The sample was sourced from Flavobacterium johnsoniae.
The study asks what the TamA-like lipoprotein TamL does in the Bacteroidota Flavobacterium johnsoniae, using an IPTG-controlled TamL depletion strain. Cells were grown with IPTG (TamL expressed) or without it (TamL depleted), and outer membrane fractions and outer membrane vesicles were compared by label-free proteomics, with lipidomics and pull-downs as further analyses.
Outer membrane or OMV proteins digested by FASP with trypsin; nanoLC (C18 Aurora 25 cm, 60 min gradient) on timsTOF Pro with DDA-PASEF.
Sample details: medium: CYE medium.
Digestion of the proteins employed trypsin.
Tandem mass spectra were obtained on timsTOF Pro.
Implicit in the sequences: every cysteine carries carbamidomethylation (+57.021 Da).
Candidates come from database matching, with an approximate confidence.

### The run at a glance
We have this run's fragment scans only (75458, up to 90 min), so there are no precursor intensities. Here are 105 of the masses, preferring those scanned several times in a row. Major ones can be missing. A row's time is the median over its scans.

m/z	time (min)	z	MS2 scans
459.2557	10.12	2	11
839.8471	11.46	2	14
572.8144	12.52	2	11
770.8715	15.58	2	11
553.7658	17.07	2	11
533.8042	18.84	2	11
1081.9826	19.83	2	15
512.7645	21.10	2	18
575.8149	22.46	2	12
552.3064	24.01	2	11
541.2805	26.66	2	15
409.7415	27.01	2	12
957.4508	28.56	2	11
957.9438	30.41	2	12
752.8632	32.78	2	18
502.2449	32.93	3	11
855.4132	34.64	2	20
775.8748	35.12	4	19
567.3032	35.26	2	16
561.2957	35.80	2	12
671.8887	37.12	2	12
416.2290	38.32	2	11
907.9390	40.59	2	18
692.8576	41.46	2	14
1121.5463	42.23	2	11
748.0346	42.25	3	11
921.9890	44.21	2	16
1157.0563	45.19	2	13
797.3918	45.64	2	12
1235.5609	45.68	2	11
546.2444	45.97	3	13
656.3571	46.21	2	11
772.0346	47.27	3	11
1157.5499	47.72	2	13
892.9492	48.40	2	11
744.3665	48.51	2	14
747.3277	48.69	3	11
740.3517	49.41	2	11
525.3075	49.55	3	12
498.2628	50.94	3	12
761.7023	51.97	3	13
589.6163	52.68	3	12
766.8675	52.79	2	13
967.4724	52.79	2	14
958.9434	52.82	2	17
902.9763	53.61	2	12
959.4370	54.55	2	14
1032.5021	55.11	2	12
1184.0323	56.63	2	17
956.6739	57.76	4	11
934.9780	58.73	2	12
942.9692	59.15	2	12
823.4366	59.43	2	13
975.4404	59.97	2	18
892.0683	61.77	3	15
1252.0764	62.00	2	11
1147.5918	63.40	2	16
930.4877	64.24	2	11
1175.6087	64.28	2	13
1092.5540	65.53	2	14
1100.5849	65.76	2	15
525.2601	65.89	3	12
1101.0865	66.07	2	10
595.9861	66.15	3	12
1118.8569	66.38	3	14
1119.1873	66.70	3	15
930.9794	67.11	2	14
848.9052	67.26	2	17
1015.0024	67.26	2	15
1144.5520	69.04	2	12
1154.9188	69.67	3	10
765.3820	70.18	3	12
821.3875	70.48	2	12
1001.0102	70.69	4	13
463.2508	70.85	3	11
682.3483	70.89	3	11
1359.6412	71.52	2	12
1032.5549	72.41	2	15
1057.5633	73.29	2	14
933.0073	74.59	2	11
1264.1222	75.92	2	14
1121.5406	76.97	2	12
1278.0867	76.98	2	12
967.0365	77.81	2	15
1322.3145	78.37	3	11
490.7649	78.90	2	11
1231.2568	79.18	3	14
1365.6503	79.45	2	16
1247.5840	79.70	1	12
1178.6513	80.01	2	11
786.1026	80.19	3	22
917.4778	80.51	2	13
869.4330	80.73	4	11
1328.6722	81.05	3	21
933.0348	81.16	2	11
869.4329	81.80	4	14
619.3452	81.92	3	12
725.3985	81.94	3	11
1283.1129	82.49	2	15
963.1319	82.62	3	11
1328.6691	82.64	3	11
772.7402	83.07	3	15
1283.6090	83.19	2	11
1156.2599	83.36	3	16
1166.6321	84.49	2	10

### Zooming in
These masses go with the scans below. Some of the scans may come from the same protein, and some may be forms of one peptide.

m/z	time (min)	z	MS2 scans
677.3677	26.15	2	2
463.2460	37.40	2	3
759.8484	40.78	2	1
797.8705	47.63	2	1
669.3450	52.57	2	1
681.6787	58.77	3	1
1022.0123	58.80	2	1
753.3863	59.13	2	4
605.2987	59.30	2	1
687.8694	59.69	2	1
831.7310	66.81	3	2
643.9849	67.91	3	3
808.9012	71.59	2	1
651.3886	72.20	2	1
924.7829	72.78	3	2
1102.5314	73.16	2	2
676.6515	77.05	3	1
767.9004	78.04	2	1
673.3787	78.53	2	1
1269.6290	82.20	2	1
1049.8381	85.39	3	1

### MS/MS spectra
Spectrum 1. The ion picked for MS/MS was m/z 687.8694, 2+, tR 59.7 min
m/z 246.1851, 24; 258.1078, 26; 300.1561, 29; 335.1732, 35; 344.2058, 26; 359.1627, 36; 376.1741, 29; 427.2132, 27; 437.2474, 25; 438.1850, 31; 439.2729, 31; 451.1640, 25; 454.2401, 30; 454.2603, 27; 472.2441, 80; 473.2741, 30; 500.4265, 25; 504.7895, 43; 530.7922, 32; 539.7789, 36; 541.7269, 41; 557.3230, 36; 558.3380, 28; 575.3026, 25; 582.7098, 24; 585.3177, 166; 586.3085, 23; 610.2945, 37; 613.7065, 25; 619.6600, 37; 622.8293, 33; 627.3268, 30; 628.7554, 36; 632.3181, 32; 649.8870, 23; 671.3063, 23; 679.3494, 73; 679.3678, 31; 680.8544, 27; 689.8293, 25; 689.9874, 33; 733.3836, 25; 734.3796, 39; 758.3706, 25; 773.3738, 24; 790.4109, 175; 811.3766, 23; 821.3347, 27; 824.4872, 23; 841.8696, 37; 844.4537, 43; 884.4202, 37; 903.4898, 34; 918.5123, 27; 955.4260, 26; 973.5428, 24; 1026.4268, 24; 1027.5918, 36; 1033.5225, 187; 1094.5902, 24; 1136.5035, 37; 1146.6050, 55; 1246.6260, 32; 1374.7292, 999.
Best match: KDDLIGPIFNDK
Confidence in the match: fairly high
From: Hemoglobin (SAMN05444388_11389, A0A1M5UBQ5) (or a close relative)
Identified fragments: 359.1627 (b3) | 472.2441 (b4) | 557.3230 (a5) | 585.3177 (b5) | 679.3494 (parent-NH3++) | 733.3836 (y6) | 773.3738 (y7-NH3) | 790.4109 (y7) | 903.4898 (y8) | 1246.6260 (y11) | 1374.7292 (parent)

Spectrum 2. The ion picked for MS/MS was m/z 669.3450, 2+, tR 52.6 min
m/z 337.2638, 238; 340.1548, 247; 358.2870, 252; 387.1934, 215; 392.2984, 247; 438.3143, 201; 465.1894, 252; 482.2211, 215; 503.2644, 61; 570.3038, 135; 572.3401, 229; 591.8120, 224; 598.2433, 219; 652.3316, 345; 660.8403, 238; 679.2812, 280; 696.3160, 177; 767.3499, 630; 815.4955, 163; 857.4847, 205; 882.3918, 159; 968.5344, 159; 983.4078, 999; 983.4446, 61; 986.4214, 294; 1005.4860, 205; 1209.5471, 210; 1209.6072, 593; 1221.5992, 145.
Best match: KLLTDAVDFCR
Confidence in the match: high
From: GCN5-related N-acetyltransferase (Fjoh_2015, A5FIB9)
Identified fragments: 337.2638 (b3-H2O) | 340.1548 (y5-NH3++) | 438.3143 (b4-H2O) | 465.1894 (y3-NH3) | 482.2211 (y3) | 660.8403 (parent-NH3++) | 679.2812 (y5-NH3) | 696.3160 (y5) | 767.3499 (y6) | 882.3918 (y7) | 983.4078 (y8) | 1209.6072 (y10)

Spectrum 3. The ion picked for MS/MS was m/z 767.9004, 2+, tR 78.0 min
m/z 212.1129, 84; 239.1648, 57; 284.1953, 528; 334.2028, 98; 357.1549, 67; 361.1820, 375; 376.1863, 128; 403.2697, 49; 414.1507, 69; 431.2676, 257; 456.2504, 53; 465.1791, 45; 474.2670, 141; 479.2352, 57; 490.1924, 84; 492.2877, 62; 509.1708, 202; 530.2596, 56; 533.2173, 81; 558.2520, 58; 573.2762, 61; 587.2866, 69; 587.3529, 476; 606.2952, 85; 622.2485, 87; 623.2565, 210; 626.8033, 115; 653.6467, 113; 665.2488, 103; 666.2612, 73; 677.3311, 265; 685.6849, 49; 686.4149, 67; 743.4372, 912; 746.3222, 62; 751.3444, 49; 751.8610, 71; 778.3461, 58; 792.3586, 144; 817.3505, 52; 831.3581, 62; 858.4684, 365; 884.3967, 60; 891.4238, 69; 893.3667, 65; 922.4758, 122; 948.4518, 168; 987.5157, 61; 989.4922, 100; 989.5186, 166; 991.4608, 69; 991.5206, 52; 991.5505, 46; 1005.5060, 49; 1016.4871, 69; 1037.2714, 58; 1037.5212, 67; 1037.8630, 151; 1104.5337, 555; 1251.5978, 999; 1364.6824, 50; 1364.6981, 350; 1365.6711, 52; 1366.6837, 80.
Best match: AVIFDMDGVLIDAR
Confidence in the match: high
From: HAD-superfamily hydrolase, subfamily IA, variant 3 (Fjoh_0350, A5FN28)
Identified fragments: 284.1953 (b3) | 361.1820 (y3) | 376.1863 (int. IFD) | 403.2697 (a4) | 431.2676 (b4) | 456.2504 (y4-H2O) | 474.2670 (y4) | 509.1708 (int. FDMD) | 587.3529 (y5) | 677.3311 (b6) | 686.4149 (y6) | 743.4372 (y7) | 792.3586 (b7) | 831.3581 (b8-H2O) | 858.4684 (y8) | 948.4518 (b9) | 989.5186 (y9) | 1104.5337 (y10) | 1251.5978 (y11) | 1364.6824 (y12)

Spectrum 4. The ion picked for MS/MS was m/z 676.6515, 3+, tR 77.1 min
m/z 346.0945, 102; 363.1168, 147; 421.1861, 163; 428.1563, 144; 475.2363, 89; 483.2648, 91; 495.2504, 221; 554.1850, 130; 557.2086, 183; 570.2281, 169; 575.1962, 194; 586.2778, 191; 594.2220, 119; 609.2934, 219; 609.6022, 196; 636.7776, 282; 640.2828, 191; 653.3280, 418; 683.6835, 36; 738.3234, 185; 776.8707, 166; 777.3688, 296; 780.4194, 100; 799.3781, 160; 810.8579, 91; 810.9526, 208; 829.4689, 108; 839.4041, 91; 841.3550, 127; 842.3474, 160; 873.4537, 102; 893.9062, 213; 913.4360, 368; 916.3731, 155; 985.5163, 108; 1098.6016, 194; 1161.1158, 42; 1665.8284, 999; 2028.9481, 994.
Best match: AMCLSDDHILWFGTFSK
Confidence in the match: fairly high
From: histidine kinase (Fjoh_4193, A5FC73)
Identified fragments: 363.1168 (b3) | 609.2934 (y15+++) | 776.8707 (y13++) | 777.3688 (y13++ M+1) | 913.4360 (y15++) | 985.5163 (y8) | 1098.6016 (y9) | 1665.8284 (y14)

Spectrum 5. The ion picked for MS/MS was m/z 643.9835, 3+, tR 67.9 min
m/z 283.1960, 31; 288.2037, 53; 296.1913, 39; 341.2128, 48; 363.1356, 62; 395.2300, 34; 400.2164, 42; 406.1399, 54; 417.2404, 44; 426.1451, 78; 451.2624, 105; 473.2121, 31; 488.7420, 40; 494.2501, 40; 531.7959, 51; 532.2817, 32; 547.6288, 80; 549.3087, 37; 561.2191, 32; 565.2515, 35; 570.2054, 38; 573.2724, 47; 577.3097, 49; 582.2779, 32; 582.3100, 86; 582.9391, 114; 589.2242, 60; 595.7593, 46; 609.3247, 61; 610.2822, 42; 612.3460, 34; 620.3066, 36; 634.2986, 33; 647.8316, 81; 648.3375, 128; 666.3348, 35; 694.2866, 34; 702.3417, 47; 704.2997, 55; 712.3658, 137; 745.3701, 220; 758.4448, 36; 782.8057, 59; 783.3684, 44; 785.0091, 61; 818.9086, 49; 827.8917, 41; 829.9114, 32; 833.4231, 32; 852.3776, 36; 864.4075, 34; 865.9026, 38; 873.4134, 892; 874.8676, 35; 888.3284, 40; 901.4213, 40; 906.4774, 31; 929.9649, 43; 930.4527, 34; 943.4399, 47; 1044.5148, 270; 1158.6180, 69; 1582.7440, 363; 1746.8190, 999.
Best match: AIYCQHIGIEYMYIR
Confidence in the match: high
From: oxoglutarate dehydrogenase (succinyl-transferring) (SAMN05444388_101694, A0A1M6QCM0)
Identified fragments: 288.2037 (y2) | 451.2624 (y3) | 494.2501 (y7++) | 582.3100 (y4) | 620.3066 (y14+++) | 647.8316 (y10++) | 648.3375 (y10++ M+1) | 745.3701 (y5) | 783.3684 (y12-NH3++) | 864.4075 (y13-H2O++) | 873.4134 (y13++) | 929.9649 (y14++) | 943.4399 (b8) | 1044.5148 (y8) | 1582.7440 (y12)

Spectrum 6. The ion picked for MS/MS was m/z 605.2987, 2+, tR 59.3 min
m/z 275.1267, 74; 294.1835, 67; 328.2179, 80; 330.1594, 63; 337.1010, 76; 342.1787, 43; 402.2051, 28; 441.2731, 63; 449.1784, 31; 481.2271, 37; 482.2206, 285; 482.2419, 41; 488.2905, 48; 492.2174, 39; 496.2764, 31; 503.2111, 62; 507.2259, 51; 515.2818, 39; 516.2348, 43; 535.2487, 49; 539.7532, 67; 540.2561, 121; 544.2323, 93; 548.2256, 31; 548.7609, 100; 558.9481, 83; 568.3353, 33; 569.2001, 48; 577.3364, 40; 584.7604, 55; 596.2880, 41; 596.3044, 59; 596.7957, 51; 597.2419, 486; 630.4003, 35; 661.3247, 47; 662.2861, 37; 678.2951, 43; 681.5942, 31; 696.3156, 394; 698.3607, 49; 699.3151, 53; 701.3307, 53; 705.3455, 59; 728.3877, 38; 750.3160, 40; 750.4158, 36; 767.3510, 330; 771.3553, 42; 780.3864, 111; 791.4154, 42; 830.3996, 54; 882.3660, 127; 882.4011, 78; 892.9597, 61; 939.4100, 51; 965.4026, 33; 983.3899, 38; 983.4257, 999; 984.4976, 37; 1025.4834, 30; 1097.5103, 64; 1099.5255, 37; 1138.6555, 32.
Against scan 2, the neutral mass is about 128.09 Da lighter. The peaks in common include scan 2's y3, y5, y6 and y8.
Best match: LLTDAVDFCR
Confidence in the match: high
From: GCN5-related N-acetyltransferase (Fjoh_2015, A5FIB9)
Identified fragments: 328.2179 (b3) | 482.2206 (y3) | 492.2174 (y8++) | 496.2764 (b5-H2O) | 539.7532 (y9-H2O++) | 548.7609 (y9++) | 596.2880 (parent-H2O++) | 596.7957 (parent-NH3++) | 597.2419 (y4) | 678.2951 (y5-H2O) | 696.3156 (y5) | 728.3877 (b7) | 750.3160 (y6-NH3) | 767.3510 (y6) | 882.3660 (y7) | 965.4026 (y8-H2O) | 983.4257 (y8)

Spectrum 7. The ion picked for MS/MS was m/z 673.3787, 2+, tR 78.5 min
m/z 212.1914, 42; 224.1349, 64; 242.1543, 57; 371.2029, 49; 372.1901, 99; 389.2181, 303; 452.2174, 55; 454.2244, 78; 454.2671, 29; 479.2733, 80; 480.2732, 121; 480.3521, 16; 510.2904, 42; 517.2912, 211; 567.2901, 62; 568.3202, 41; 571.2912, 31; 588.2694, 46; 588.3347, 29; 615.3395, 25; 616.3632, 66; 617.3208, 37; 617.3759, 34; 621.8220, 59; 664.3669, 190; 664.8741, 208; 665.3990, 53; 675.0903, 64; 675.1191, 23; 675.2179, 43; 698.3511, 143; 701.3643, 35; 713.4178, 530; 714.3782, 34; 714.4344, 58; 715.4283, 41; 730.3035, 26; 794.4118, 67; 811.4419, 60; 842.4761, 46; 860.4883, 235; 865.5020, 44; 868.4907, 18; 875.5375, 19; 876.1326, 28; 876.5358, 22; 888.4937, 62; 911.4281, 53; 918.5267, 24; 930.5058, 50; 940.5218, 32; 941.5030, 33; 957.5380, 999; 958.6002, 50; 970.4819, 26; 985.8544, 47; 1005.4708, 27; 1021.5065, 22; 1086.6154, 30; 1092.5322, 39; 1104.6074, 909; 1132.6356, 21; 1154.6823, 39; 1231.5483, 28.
Best match: QLFPFPVEQIK
Confidence in the match: high
From: oxoglutarate dehydrogenase (succinyl-transferring) (SAMN05444388_101694, A0A1M6QCM0)
Identified fragments: 371.2029 (b3-H2O) | 372.1901 (b3-NH3) | 389.2181 (b3) | 479.2733 (y8++) | 616.3632 (y5) | 664.3669 (parent-H2O++) | 664.8741 (parent-H2O++ M+1) | 698.3511 (int. PFPVEQ) | 713.4178 (y6) | 811.4419 (b7-H2O) | 842.4761 (y7-H2O) | 860.4883 (y7) | 957.5380 (y8) | 1104.6074 (y9)

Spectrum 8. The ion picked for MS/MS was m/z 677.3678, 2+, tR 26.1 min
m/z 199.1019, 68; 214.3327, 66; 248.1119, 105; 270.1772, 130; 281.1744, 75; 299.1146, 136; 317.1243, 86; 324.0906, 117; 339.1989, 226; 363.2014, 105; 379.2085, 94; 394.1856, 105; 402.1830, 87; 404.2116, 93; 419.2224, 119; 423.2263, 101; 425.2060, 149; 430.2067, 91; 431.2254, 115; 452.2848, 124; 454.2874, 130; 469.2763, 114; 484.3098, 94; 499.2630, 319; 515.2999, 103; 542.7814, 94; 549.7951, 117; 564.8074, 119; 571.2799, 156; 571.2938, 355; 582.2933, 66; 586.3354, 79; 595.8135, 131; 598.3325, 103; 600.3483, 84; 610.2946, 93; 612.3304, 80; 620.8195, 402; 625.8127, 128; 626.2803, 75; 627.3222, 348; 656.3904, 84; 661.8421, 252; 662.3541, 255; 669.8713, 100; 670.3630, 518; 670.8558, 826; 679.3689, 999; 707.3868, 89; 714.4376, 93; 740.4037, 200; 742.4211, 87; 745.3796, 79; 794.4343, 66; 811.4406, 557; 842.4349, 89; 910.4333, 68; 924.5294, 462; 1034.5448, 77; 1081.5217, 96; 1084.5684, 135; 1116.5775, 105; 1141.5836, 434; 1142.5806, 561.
Best match: IVGCIAIQHQSK
Confidence in the match: high
From: GCN5-related N-acetyltransferase (Fjoh_2015, A5FIB9)
Identified fragments: 270.1772 (b3) | 379.2085 (int. IQH) | 394.1856 (int. QHQ) | 402.1830 (int. GCIA) | 430.2067 (b4) | 499.2630 (y4) | 542.7814 (y9++) | 571.2938 (y10++) | 595.8135 (b11-NH3++) | 610.2946 (y5-NH3) | 620.8195 (y11++) | 627.3222 (y5) | 740.4037 (y6) | 811.4406 (y7) | 924.5294 (y8) | 1084.5684 (y9) | 1141.5836 (y10) | 1142.5806 (y10 M+1)

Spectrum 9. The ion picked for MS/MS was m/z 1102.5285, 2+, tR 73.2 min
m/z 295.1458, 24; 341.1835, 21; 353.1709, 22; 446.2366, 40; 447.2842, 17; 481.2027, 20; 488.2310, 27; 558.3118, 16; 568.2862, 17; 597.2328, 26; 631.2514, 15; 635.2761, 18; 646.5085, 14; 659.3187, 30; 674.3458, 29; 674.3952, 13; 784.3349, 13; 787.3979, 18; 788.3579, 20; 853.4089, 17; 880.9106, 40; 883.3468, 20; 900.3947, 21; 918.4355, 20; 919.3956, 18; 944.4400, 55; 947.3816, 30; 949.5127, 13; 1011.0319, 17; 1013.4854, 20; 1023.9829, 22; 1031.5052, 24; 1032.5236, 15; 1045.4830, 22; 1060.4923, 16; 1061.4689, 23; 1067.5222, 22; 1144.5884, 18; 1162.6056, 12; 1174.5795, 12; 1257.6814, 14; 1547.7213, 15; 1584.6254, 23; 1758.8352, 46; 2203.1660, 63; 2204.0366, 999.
Best match: LGFQPDECLIIEDNQN[+0.9840]GIK
Confidence in the match: medium
Alternative assignments: LGFQPDECLIIEDN[+0.9840]QNGIK - very low; LGFQPDECLIIEDNQ[+0.9840]NGIK - very low
Localization is not certain.
From: HAD-superfamily hydrolase, subfamily IA, variant 3 (Fjoh_0350, A5FN28)
Identified fragments, taking the likeliest candidate: 446.2366 (b4) | 674.3458 (y6) | 900.3947 (y8-H2O) | 919.3956 (a8) | 947.3816 (b8) | 1013.4854 (y9-H2O) | 1031.5052 (y9) | 1060.4923 (b9) | 1144.5884 (y10) | 1257.6814 (y11) | 1758.8352 (y15)

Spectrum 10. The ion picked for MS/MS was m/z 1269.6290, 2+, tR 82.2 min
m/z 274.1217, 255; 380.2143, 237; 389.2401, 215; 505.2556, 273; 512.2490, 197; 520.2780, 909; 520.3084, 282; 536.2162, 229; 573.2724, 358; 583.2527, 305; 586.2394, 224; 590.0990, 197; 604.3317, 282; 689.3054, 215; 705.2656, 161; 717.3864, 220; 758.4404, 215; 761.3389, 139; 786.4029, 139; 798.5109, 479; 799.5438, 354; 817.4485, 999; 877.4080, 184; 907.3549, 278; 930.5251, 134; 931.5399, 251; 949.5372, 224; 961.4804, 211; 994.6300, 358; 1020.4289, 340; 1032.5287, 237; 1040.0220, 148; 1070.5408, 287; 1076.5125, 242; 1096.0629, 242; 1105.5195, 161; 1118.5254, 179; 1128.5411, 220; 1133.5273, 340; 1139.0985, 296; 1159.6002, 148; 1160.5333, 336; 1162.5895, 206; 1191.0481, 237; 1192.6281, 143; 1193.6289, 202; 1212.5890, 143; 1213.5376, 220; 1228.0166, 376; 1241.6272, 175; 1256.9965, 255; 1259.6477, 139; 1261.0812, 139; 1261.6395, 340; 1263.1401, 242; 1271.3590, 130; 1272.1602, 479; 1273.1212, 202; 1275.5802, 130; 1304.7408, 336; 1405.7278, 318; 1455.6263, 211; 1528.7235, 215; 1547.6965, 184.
Best match: LCNSETSLDLFVNDLPTVMIEK
Confidence in the match: fairly high
From: PKD domain containing protein (Fjoh_1123, A5FKW5)
Identified fragments: 274.1217 (b2) | 389.2401 (y3) | 520.2780 (y4) | 817.4485 (y7) | 930.5251 (y8) | 1020.4289 (b9) | 1032.5287 (y18++) | 1159.6002 (y10) | 1405.7278 (y12)

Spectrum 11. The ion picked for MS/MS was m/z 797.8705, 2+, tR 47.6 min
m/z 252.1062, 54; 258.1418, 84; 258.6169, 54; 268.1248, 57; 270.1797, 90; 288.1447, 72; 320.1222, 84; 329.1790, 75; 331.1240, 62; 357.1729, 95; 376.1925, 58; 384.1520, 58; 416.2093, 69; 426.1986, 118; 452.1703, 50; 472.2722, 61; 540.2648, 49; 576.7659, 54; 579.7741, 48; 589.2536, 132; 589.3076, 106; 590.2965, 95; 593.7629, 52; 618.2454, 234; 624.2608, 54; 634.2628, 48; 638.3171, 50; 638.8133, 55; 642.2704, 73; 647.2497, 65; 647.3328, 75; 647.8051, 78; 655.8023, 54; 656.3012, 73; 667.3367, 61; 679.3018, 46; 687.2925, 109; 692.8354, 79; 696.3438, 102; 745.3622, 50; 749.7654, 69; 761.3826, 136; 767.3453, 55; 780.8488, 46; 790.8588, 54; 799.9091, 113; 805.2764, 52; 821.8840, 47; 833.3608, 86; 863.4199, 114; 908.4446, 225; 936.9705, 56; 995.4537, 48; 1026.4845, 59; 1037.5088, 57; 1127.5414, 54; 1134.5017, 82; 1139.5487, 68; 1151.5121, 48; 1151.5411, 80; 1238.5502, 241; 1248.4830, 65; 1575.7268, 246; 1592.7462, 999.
Best match: DGLASNEFNDNSALK
Confidence in the match: fairly high
From: histidine kinase (Fjoh_4193, A5FC73)
Identified fragments: 258.1418 (a3) | 268.1248 (b3-H2O) | 329.1790 (a4) | 331.1240 (int. SNE) | 357.1729 (b4) | 426.1986 (b5-H2O) | 647.3328 (y6) | 687.2925 (b7) | 761.3826 (y7) | 908.4446 (y8) | 1037.5088 (y9) | 1134.5017 (y10-NH3) | 1151.5411 (y10) | 1238.5502 (y11)

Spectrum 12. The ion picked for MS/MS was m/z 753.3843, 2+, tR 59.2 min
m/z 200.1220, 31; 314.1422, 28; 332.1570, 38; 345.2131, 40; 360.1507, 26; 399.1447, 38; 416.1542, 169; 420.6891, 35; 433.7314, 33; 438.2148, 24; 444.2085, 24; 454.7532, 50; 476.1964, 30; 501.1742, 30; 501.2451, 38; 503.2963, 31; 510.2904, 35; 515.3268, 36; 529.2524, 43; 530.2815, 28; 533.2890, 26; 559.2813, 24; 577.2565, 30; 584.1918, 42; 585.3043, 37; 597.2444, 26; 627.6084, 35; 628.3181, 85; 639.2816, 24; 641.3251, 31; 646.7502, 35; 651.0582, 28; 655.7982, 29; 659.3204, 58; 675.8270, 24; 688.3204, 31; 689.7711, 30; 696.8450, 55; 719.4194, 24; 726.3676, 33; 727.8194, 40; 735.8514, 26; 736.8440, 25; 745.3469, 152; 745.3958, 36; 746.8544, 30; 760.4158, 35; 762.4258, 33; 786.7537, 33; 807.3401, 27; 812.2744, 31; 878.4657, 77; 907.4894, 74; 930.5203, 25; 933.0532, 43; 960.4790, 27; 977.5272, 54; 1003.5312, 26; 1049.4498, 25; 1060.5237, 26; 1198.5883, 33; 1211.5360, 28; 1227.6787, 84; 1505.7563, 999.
Best match: YDHLVTFDGLPTK
Confidence in the match: high
From: HAD-superfamily hydrolase, subfamily IA, variant 3 (Fjoh_0350, A5FN28)
Identified fragments: 345.2131 (y3) | 416.1542 (b3) | 515.3268 (y5) | 628.3181 (b5) | 878.4657 (y8) | 977.5272 (y9) | 1227.6787 (y11)

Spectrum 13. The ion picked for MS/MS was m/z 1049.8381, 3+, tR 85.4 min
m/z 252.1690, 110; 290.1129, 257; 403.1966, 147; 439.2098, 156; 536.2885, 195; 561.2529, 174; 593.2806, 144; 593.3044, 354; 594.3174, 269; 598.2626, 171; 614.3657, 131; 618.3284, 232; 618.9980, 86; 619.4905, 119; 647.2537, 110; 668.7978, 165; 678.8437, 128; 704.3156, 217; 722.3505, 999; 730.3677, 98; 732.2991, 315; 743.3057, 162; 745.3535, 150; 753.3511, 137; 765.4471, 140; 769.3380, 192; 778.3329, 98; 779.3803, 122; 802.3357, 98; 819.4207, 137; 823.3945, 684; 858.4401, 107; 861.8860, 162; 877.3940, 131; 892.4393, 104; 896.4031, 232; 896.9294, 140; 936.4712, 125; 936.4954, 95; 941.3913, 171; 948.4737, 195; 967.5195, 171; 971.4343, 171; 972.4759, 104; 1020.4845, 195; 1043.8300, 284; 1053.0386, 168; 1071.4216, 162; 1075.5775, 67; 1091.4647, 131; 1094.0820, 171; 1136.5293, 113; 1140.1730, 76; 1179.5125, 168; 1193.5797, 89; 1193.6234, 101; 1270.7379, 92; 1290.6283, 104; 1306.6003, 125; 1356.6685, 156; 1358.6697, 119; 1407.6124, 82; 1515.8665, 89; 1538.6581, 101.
Best match: VGYDNNTLDWGTAEALAYGSLLTEGFDVR
Confidence in the match: fairly high
From: oxoglutarate dehydrogenase (succinyl-transferring) (SAMN05444388_101694, A0A1M6QCM0)
Identified fragments: 403.1966 (y7-H2O++) | 536.2885 (y4) | 593.3044 (y5) | 678.8437 (y12++) | 722.3505 (y6) | 823.3945 (y7) | 877.3940 (b8) | 936.4712 (y8) | 948.4737 (y18-NH3++) | 1043.8300 (parent-H2O+++) | 1193.6234 (y11) | 1356.6685 (y12) | 1407.6124 (b13)

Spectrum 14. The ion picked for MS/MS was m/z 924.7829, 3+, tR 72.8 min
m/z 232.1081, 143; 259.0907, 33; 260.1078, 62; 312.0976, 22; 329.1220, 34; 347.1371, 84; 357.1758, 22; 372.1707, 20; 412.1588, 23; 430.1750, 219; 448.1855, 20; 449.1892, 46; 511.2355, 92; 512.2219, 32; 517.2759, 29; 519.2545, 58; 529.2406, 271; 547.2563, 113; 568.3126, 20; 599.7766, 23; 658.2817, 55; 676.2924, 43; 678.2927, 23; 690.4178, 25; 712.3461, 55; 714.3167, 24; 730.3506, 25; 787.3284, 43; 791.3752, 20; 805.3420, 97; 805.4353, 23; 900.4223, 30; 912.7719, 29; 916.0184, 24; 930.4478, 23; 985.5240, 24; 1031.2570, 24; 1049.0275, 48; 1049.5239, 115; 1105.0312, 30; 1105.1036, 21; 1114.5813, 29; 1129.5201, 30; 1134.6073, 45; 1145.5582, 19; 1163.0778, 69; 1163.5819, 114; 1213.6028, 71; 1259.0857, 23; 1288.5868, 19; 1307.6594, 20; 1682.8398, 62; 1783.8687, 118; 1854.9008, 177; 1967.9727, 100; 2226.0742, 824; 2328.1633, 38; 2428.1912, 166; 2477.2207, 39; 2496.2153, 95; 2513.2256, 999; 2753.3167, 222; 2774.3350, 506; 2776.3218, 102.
Best match: CVSTVEELATGSFQETIDDTTVNKK
Confidence in the match: high
From: oxoglutarate dehydrogenase (succinyl-transferring) (SAMN05444388_101694, A0A1M6QCM0)
Identified fragments: 232.1081 (a2) | 259.0907 (int. EE) | 260.1078 (b2) | 329.1220 (b3-H2O) | 347.1371 (b3) | 430.1750 (b4-H2O) | 448.1855 (b4) | 517.2759 (y9++) | 529.2406 (b5-H2O) | 547.2563 (b5) | 658.2817 (b6-H2O) | 676.2924 (b6) | 690.4178 (y6) | 787.3284 (b7-H2O) | 805.3420 (b7) | 805.4353 (y7) | 900.4223 (b8-H2O) | 1049.0275 (y19++) | 1049.5239 (y19++ M+1) | 1105.0312 (y20-NH3++) | 1129.5201 (b11-H2O) | 1134.6073 (y10) | 1163.0778 (y21++) | 1163.5819 (y21++ M+1) | 1213.6028 (y22++) | 1682.8398 (y15) | 1783.8687 (y16) | 1854.9008 (y17) | 1967.9727 (y18) | 2226.0742 (y20) | 2496.2153 (y23-NH3) | 2513.2256 (y23)

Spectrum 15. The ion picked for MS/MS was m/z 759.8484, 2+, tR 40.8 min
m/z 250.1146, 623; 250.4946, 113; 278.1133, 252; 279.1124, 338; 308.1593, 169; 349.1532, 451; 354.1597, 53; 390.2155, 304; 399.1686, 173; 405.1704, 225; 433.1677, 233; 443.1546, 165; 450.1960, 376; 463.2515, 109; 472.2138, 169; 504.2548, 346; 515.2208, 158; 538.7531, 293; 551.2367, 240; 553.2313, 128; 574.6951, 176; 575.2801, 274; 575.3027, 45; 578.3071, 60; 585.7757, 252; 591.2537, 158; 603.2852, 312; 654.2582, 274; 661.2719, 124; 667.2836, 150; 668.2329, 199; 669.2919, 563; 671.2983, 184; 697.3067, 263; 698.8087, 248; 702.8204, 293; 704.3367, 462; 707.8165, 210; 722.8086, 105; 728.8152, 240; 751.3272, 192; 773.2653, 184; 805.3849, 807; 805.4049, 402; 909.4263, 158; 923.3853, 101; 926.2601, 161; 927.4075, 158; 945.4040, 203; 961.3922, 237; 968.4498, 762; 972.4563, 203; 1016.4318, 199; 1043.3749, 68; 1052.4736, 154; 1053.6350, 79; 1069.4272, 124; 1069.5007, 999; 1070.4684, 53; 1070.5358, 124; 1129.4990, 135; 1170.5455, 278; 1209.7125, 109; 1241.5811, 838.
Best match: NYATTYTEANGWK
Confidence in the match: high
From: chitinase (SAMN05444388_102313, A0A1M5IZ07)
Identified fragments: 250.1146 (a2) | 278.1133 (b2) | 349.1532 (b3) | 390.2155 (y3) | 433.1677 (b4-NH3) | 450.1960 (b4) | 504.2548 (y4) | 551.2367 (b5) | 575.3027 (y5) | 585.7757 (y10++) | 702.8204 (y12++) | 704.3367 (y6) | 751.3272 (parent-NH3++) | 805.3849 (y7) | 968.4498 (y8) | 1052.4736 (y9-NH3) | 1069.5007 (y9) | 1129.4990 (b10) | 1170.5455 (y10) | 1241.5811 (y11)

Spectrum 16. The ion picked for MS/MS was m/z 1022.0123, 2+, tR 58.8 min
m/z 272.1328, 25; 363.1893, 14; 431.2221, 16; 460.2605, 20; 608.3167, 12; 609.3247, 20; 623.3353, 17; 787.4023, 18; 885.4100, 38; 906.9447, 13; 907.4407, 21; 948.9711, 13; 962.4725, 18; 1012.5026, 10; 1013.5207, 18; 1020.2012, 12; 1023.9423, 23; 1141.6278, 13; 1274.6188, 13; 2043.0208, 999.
Best match: VIQHEYDHIEGVLFTDK
Confidence in the match: fairly high
From: Peptide deformylase (def, A5FGV5)
Identified fragments: 363.1893 (y3) | 460.2605 (b4-H2O) | 623.3353 (y5) | 885.4100 (b7) | 906.9447 (y15-H2O++) | 907.4407 (y15-NH3++) | 948.9711 (b16++) | 2043.0208 (parent)

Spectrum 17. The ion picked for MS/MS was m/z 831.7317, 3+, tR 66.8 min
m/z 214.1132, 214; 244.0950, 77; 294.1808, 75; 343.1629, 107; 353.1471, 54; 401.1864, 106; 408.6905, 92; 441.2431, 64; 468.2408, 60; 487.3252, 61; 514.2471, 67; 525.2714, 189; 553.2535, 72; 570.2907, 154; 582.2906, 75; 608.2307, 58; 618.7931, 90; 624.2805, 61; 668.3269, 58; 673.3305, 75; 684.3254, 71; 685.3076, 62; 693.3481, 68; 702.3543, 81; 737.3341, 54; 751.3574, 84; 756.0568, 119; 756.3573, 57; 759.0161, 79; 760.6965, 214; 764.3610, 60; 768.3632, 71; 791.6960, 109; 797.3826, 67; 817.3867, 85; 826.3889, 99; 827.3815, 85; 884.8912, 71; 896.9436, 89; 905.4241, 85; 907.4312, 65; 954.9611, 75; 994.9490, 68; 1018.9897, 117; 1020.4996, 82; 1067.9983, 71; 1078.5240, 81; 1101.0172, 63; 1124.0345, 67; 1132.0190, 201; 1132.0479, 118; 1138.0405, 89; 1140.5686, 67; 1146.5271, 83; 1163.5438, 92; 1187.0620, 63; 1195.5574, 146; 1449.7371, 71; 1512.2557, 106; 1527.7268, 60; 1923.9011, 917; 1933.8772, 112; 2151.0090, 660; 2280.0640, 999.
Best match: NVENINNGLYQAGEHFQGVDFK
Confidence in the match: fairly high
From: chitinase (SAMN05444388_102313, A0A1M5IZ07)
Identified fragments: 294.1808 (y2) | 343.1629 (b3) | 553.2535 (b5-NH3) | 570.2907 (b5) | 684.3254 (b6) | 693.3481 (y6) | 760.6965 (y20+++) | 827.3815 (b15++) | 905.4241 (y16++) | 1018.9897 (y18++) | 1132.0190 (y20-NH3++) | 1146.5271 (y10-NH3) | 1163.5438 (y10) | 1923.9011 (y17) | 2151.0090 (y19) | 2280.0640 (y20)

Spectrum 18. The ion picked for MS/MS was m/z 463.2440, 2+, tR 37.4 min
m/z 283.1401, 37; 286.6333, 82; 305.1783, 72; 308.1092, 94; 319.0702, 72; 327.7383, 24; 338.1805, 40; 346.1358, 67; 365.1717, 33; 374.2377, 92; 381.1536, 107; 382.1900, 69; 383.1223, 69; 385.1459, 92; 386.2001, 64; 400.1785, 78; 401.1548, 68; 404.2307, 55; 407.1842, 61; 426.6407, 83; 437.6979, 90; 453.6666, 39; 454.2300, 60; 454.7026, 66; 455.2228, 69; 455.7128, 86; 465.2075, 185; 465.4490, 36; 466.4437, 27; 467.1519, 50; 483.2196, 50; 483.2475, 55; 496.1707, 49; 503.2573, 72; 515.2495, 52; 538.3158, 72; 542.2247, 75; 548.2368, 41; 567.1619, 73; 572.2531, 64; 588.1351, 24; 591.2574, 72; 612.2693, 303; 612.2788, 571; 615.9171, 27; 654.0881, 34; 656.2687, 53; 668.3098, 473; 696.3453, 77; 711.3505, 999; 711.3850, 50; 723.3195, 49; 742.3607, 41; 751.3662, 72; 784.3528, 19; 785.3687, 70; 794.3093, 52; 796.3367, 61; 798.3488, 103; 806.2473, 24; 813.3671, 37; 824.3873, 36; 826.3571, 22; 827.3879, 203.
Best match: TLVFCTGK
Confidence in the match: high
From: oxoglutarate dehydrogenase (succinyl-transferring) (SAMN05444388_101694, A0A1M6QCM0)
Identified fragments: 305.1783 (y3) | 454.2300 (parent-H2O++) | 465.2075 (y4) | 612.2788 (y5) | 711.3505 (y6)

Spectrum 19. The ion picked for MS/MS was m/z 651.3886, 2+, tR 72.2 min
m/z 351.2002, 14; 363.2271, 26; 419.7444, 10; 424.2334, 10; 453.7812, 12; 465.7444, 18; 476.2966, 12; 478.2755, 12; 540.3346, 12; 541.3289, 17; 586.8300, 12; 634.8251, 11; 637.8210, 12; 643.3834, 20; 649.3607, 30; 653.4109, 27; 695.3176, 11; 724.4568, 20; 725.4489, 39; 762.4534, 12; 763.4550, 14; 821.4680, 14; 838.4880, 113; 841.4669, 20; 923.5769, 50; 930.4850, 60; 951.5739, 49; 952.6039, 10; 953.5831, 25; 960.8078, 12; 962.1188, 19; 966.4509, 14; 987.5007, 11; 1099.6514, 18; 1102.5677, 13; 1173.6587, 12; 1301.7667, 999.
Best match: GRLNVLANIFGK
Confidence in the match: fairly high
From: oxoglutarate dehydrogenase (succinyl-transferring) (SAMN05444388_101694, A0A1M6QCM0)
Identified fragments: 351.2002 (y3) | 419.7444 (b8++) | 424.2334 (b4-NH3) | 476.2966 (b9++) | 540.3346 (b5) | 649.3607 (y6) | 653.4109 (b6) | 724.4568 (b7) | 762.4534 (y7) | 821.4680 (b8-NH3) | 838.4880 (b8) | 923.5769 (a9) | 951.5739 (b9) | 1301.7667 (parent)

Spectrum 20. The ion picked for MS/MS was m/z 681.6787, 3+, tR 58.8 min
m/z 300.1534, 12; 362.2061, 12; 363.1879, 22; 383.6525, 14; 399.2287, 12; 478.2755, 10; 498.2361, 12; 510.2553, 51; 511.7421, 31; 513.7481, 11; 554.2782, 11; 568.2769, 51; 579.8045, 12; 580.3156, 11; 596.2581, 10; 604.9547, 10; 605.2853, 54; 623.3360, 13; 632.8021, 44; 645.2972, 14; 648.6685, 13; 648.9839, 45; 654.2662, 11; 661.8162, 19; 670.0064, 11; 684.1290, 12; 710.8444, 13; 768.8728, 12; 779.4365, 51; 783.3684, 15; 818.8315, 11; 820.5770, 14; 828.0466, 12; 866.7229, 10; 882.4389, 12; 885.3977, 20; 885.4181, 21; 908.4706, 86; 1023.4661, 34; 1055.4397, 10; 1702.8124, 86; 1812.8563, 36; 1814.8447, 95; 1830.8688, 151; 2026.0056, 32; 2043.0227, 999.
Same neutral mass as scan 16, in a different charge state and at about the same time. The peaks in common include that scan's b7, y3 and y5.
Best match: VIQHEYDHIEGVLFTDK
Confidence in the match: high
From: Peptide deformylase (def, A5FGV5)
Identified fragments: 300.1534 (int. IEG) | 362.2061 (int. LFT) | 363.1879 (y3) | 478.2755 (b4) | 510.2553 (y4) | 511.7421 (b8++) | 568.2769 (b9++) | 579.8045 (y10++) | 623.3360 (y5) | 632.8021 (b10++) | 710.8444 (b12++) | 779.4365 (y7) | 783.3684 (y13++) | 882.4389 (b15-H2O++) | 885.4181 (b7) | 908.4706 (y8) | 1702.8124 (y14) | 1812.8563 (y15-H2O) | 1830.8688 (y15) | 2043.0227 (parent)

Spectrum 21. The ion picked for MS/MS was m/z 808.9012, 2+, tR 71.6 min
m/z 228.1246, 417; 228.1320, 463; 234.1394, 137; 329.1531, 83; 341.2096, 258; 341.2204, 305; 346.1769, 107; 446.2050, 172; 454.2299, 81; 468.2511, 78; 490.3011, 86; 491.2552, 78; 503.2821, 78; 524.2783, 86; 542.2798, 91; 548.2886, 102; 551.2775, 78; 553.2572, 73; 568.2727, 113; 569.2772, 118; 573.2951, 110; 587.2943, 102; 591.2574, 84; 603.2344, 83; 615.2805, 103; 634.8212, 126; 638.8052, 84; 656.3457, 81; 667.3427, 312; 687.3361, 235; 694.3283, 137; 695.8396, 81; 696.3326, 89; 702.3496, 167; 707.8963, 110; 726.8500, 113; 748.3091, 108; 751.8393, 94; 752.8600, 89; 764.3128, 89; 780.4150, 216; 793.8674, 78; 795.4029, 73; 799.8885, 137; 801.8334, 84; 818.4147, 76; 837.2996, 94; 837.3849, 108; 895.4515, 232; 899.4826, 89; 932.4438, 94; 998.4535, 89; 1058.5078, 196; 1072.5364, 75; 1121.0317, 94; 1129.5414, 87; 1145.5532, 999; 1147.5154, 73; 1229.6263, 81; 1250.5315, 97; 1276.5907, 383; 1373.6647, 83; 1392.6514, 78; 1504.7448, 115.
Best match: INIMSYDLVNGYSK
Confidence in the match: high
From: chitinase (SAMN05444388_102313, A0A1M5IZ07)
Identified fragments: 228.1320 (b2) | 341.2204 (b3) | 446.2050 (int. NIMS) | 454.2299 (y4) | 568.2727 (y5) | 638.8052 (y11++) | 667.3427 (y6) | 780.4150 (y7) | 799.8885 (parent-H2O++) | 837.3849 (b7) | 895.4515 (y8) | 932.4438 (b8-H2O) | 1058.5078 (y9) | 1145.5532 (y10) | 1276.5907 (y11)

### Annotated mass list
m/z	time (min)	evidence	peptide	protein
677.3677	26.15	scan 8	IVGCIAIQHQSK	GCN5-related N-acetyltransferase (A5FIB9)
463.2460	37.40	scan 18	TLVFCTGK	oxoglutarate dehydrogenase (succinyl-transferring) (A0A1M6QCM0)
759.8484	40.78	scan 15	NYATTYTEANGWK	chitinase (A0A1M5IZ07)
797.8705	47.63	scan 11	DGLASNEFNDNSALK	histidine kinase (A5FC73)
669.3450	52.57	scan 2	KLLTDAVDFCR	GCN5-related N-acetyltransferase (A5FIB9)
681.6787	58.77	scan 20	VIQHEYDHIEGVLFTDK	def
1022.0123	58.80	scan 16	VIQHEYDHIEGVLFTDK	def
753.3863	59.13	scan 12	YDHLVTFDGLPTK	HAD-superfamily hydrolase, subfamily IA, variant 3 (A5FN28)
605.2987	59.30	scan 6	LLTDAVDFCR	GCN5-related N-acetyltransferase (A5FIB9)
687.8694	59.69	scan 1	KDDLIGPIFNDK	Hemoglobin (A0A1M5UBQ5) (or a close relative)
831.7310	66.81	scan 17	NVENINNGLYQAGEHFQGVDFK	chitinase (A0A1M5IZ07)
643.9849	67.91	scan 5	AIYCQHIGIEYMYIR	oxoglutarate dehydrogenase (succinyl-transferring) (A0A1M6QCM0)
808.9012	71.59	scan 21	INIMSYDLVNGYSK	chitinase (A0A1M5IZ07)
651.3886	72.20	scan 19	GRLNVLANIFGK	oxoglutarate dehydrogenase (succinyl-transferring) (A0A1M6QCM0)
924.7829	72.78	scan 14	CVSTVEELATGSFQETIDDTTVNKK	oxoglutarate dehydrogenase (succinyl-transferring) (A0A1M6QCM0)
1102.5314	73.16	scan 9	LGFQPDECLIIEDNQN[+0.9840]GIK (site uncertain)	HAD-superfamily hydrolase, subfamily IA, variant 3 (A5FN28)
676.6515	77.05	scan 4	AMCLSDDHILWFGTFSK	histidine kinase (A5FC73)
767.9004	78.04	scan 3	AVIFDMDGVLIDAR	HAD-superfamily hydrolase, subfamily IA, variant 3 (A5FN28)
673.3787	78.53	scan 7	QLFPFPVEQIK	oxoglutarate dehydrogenase (succinyl-transferring) (A0A1M6QCM0)
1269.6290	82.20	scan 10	LCNSETSLDLFVNDLPTVMIEK	PKD domain containing protein (A5FKW5)
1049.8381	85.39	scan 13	VGYDNNTLDWGTAEALAYGSLLTEGFDVR	oxoglutarate dehydrogenase (succinyl-transferring) (A0A1M6QCM0)

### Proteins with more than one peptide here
- Scans 2, 6 and 8: 3 peptides of GCN5-related N-acetyltransferase (Fjoh_2015, A5FIB9). These scans cover residues 211-222 and 244-254 of its 306 residues.
- Scans 3, 9 and 12: 3 peptides of HAD-superfamily hydrolase, subfamily IA, variant 3 (Fjoh_0350, A5FN28). These scans cover residues 5-18, 39-51 and 157-175 of its 208 residues.
- Scans 4 and 11: 2 peptides of histidine kinase (Fjoh_4193, A5FC73). These scans cover residues 441-457 and 662-676 of its 1400 residues.
- Scans 5, 7, 13, 14, 18 and 19: 6 peptides of oxoglutarate dehydrogenase (succinyl-transferring) (SAMN05444388_101694, A0A1M6QCM0). These scans cover residues 148-162, 250-261, 578-606, 781-805, 809-816 and 840-850 of its 924 residues.
- Scans 15, 17 and 21: 3 peptides of chitinase (SAMN05444388_102313, A0A1M5IZ07). These scans cover residues 200-213 and 261-295 of its 364 residues.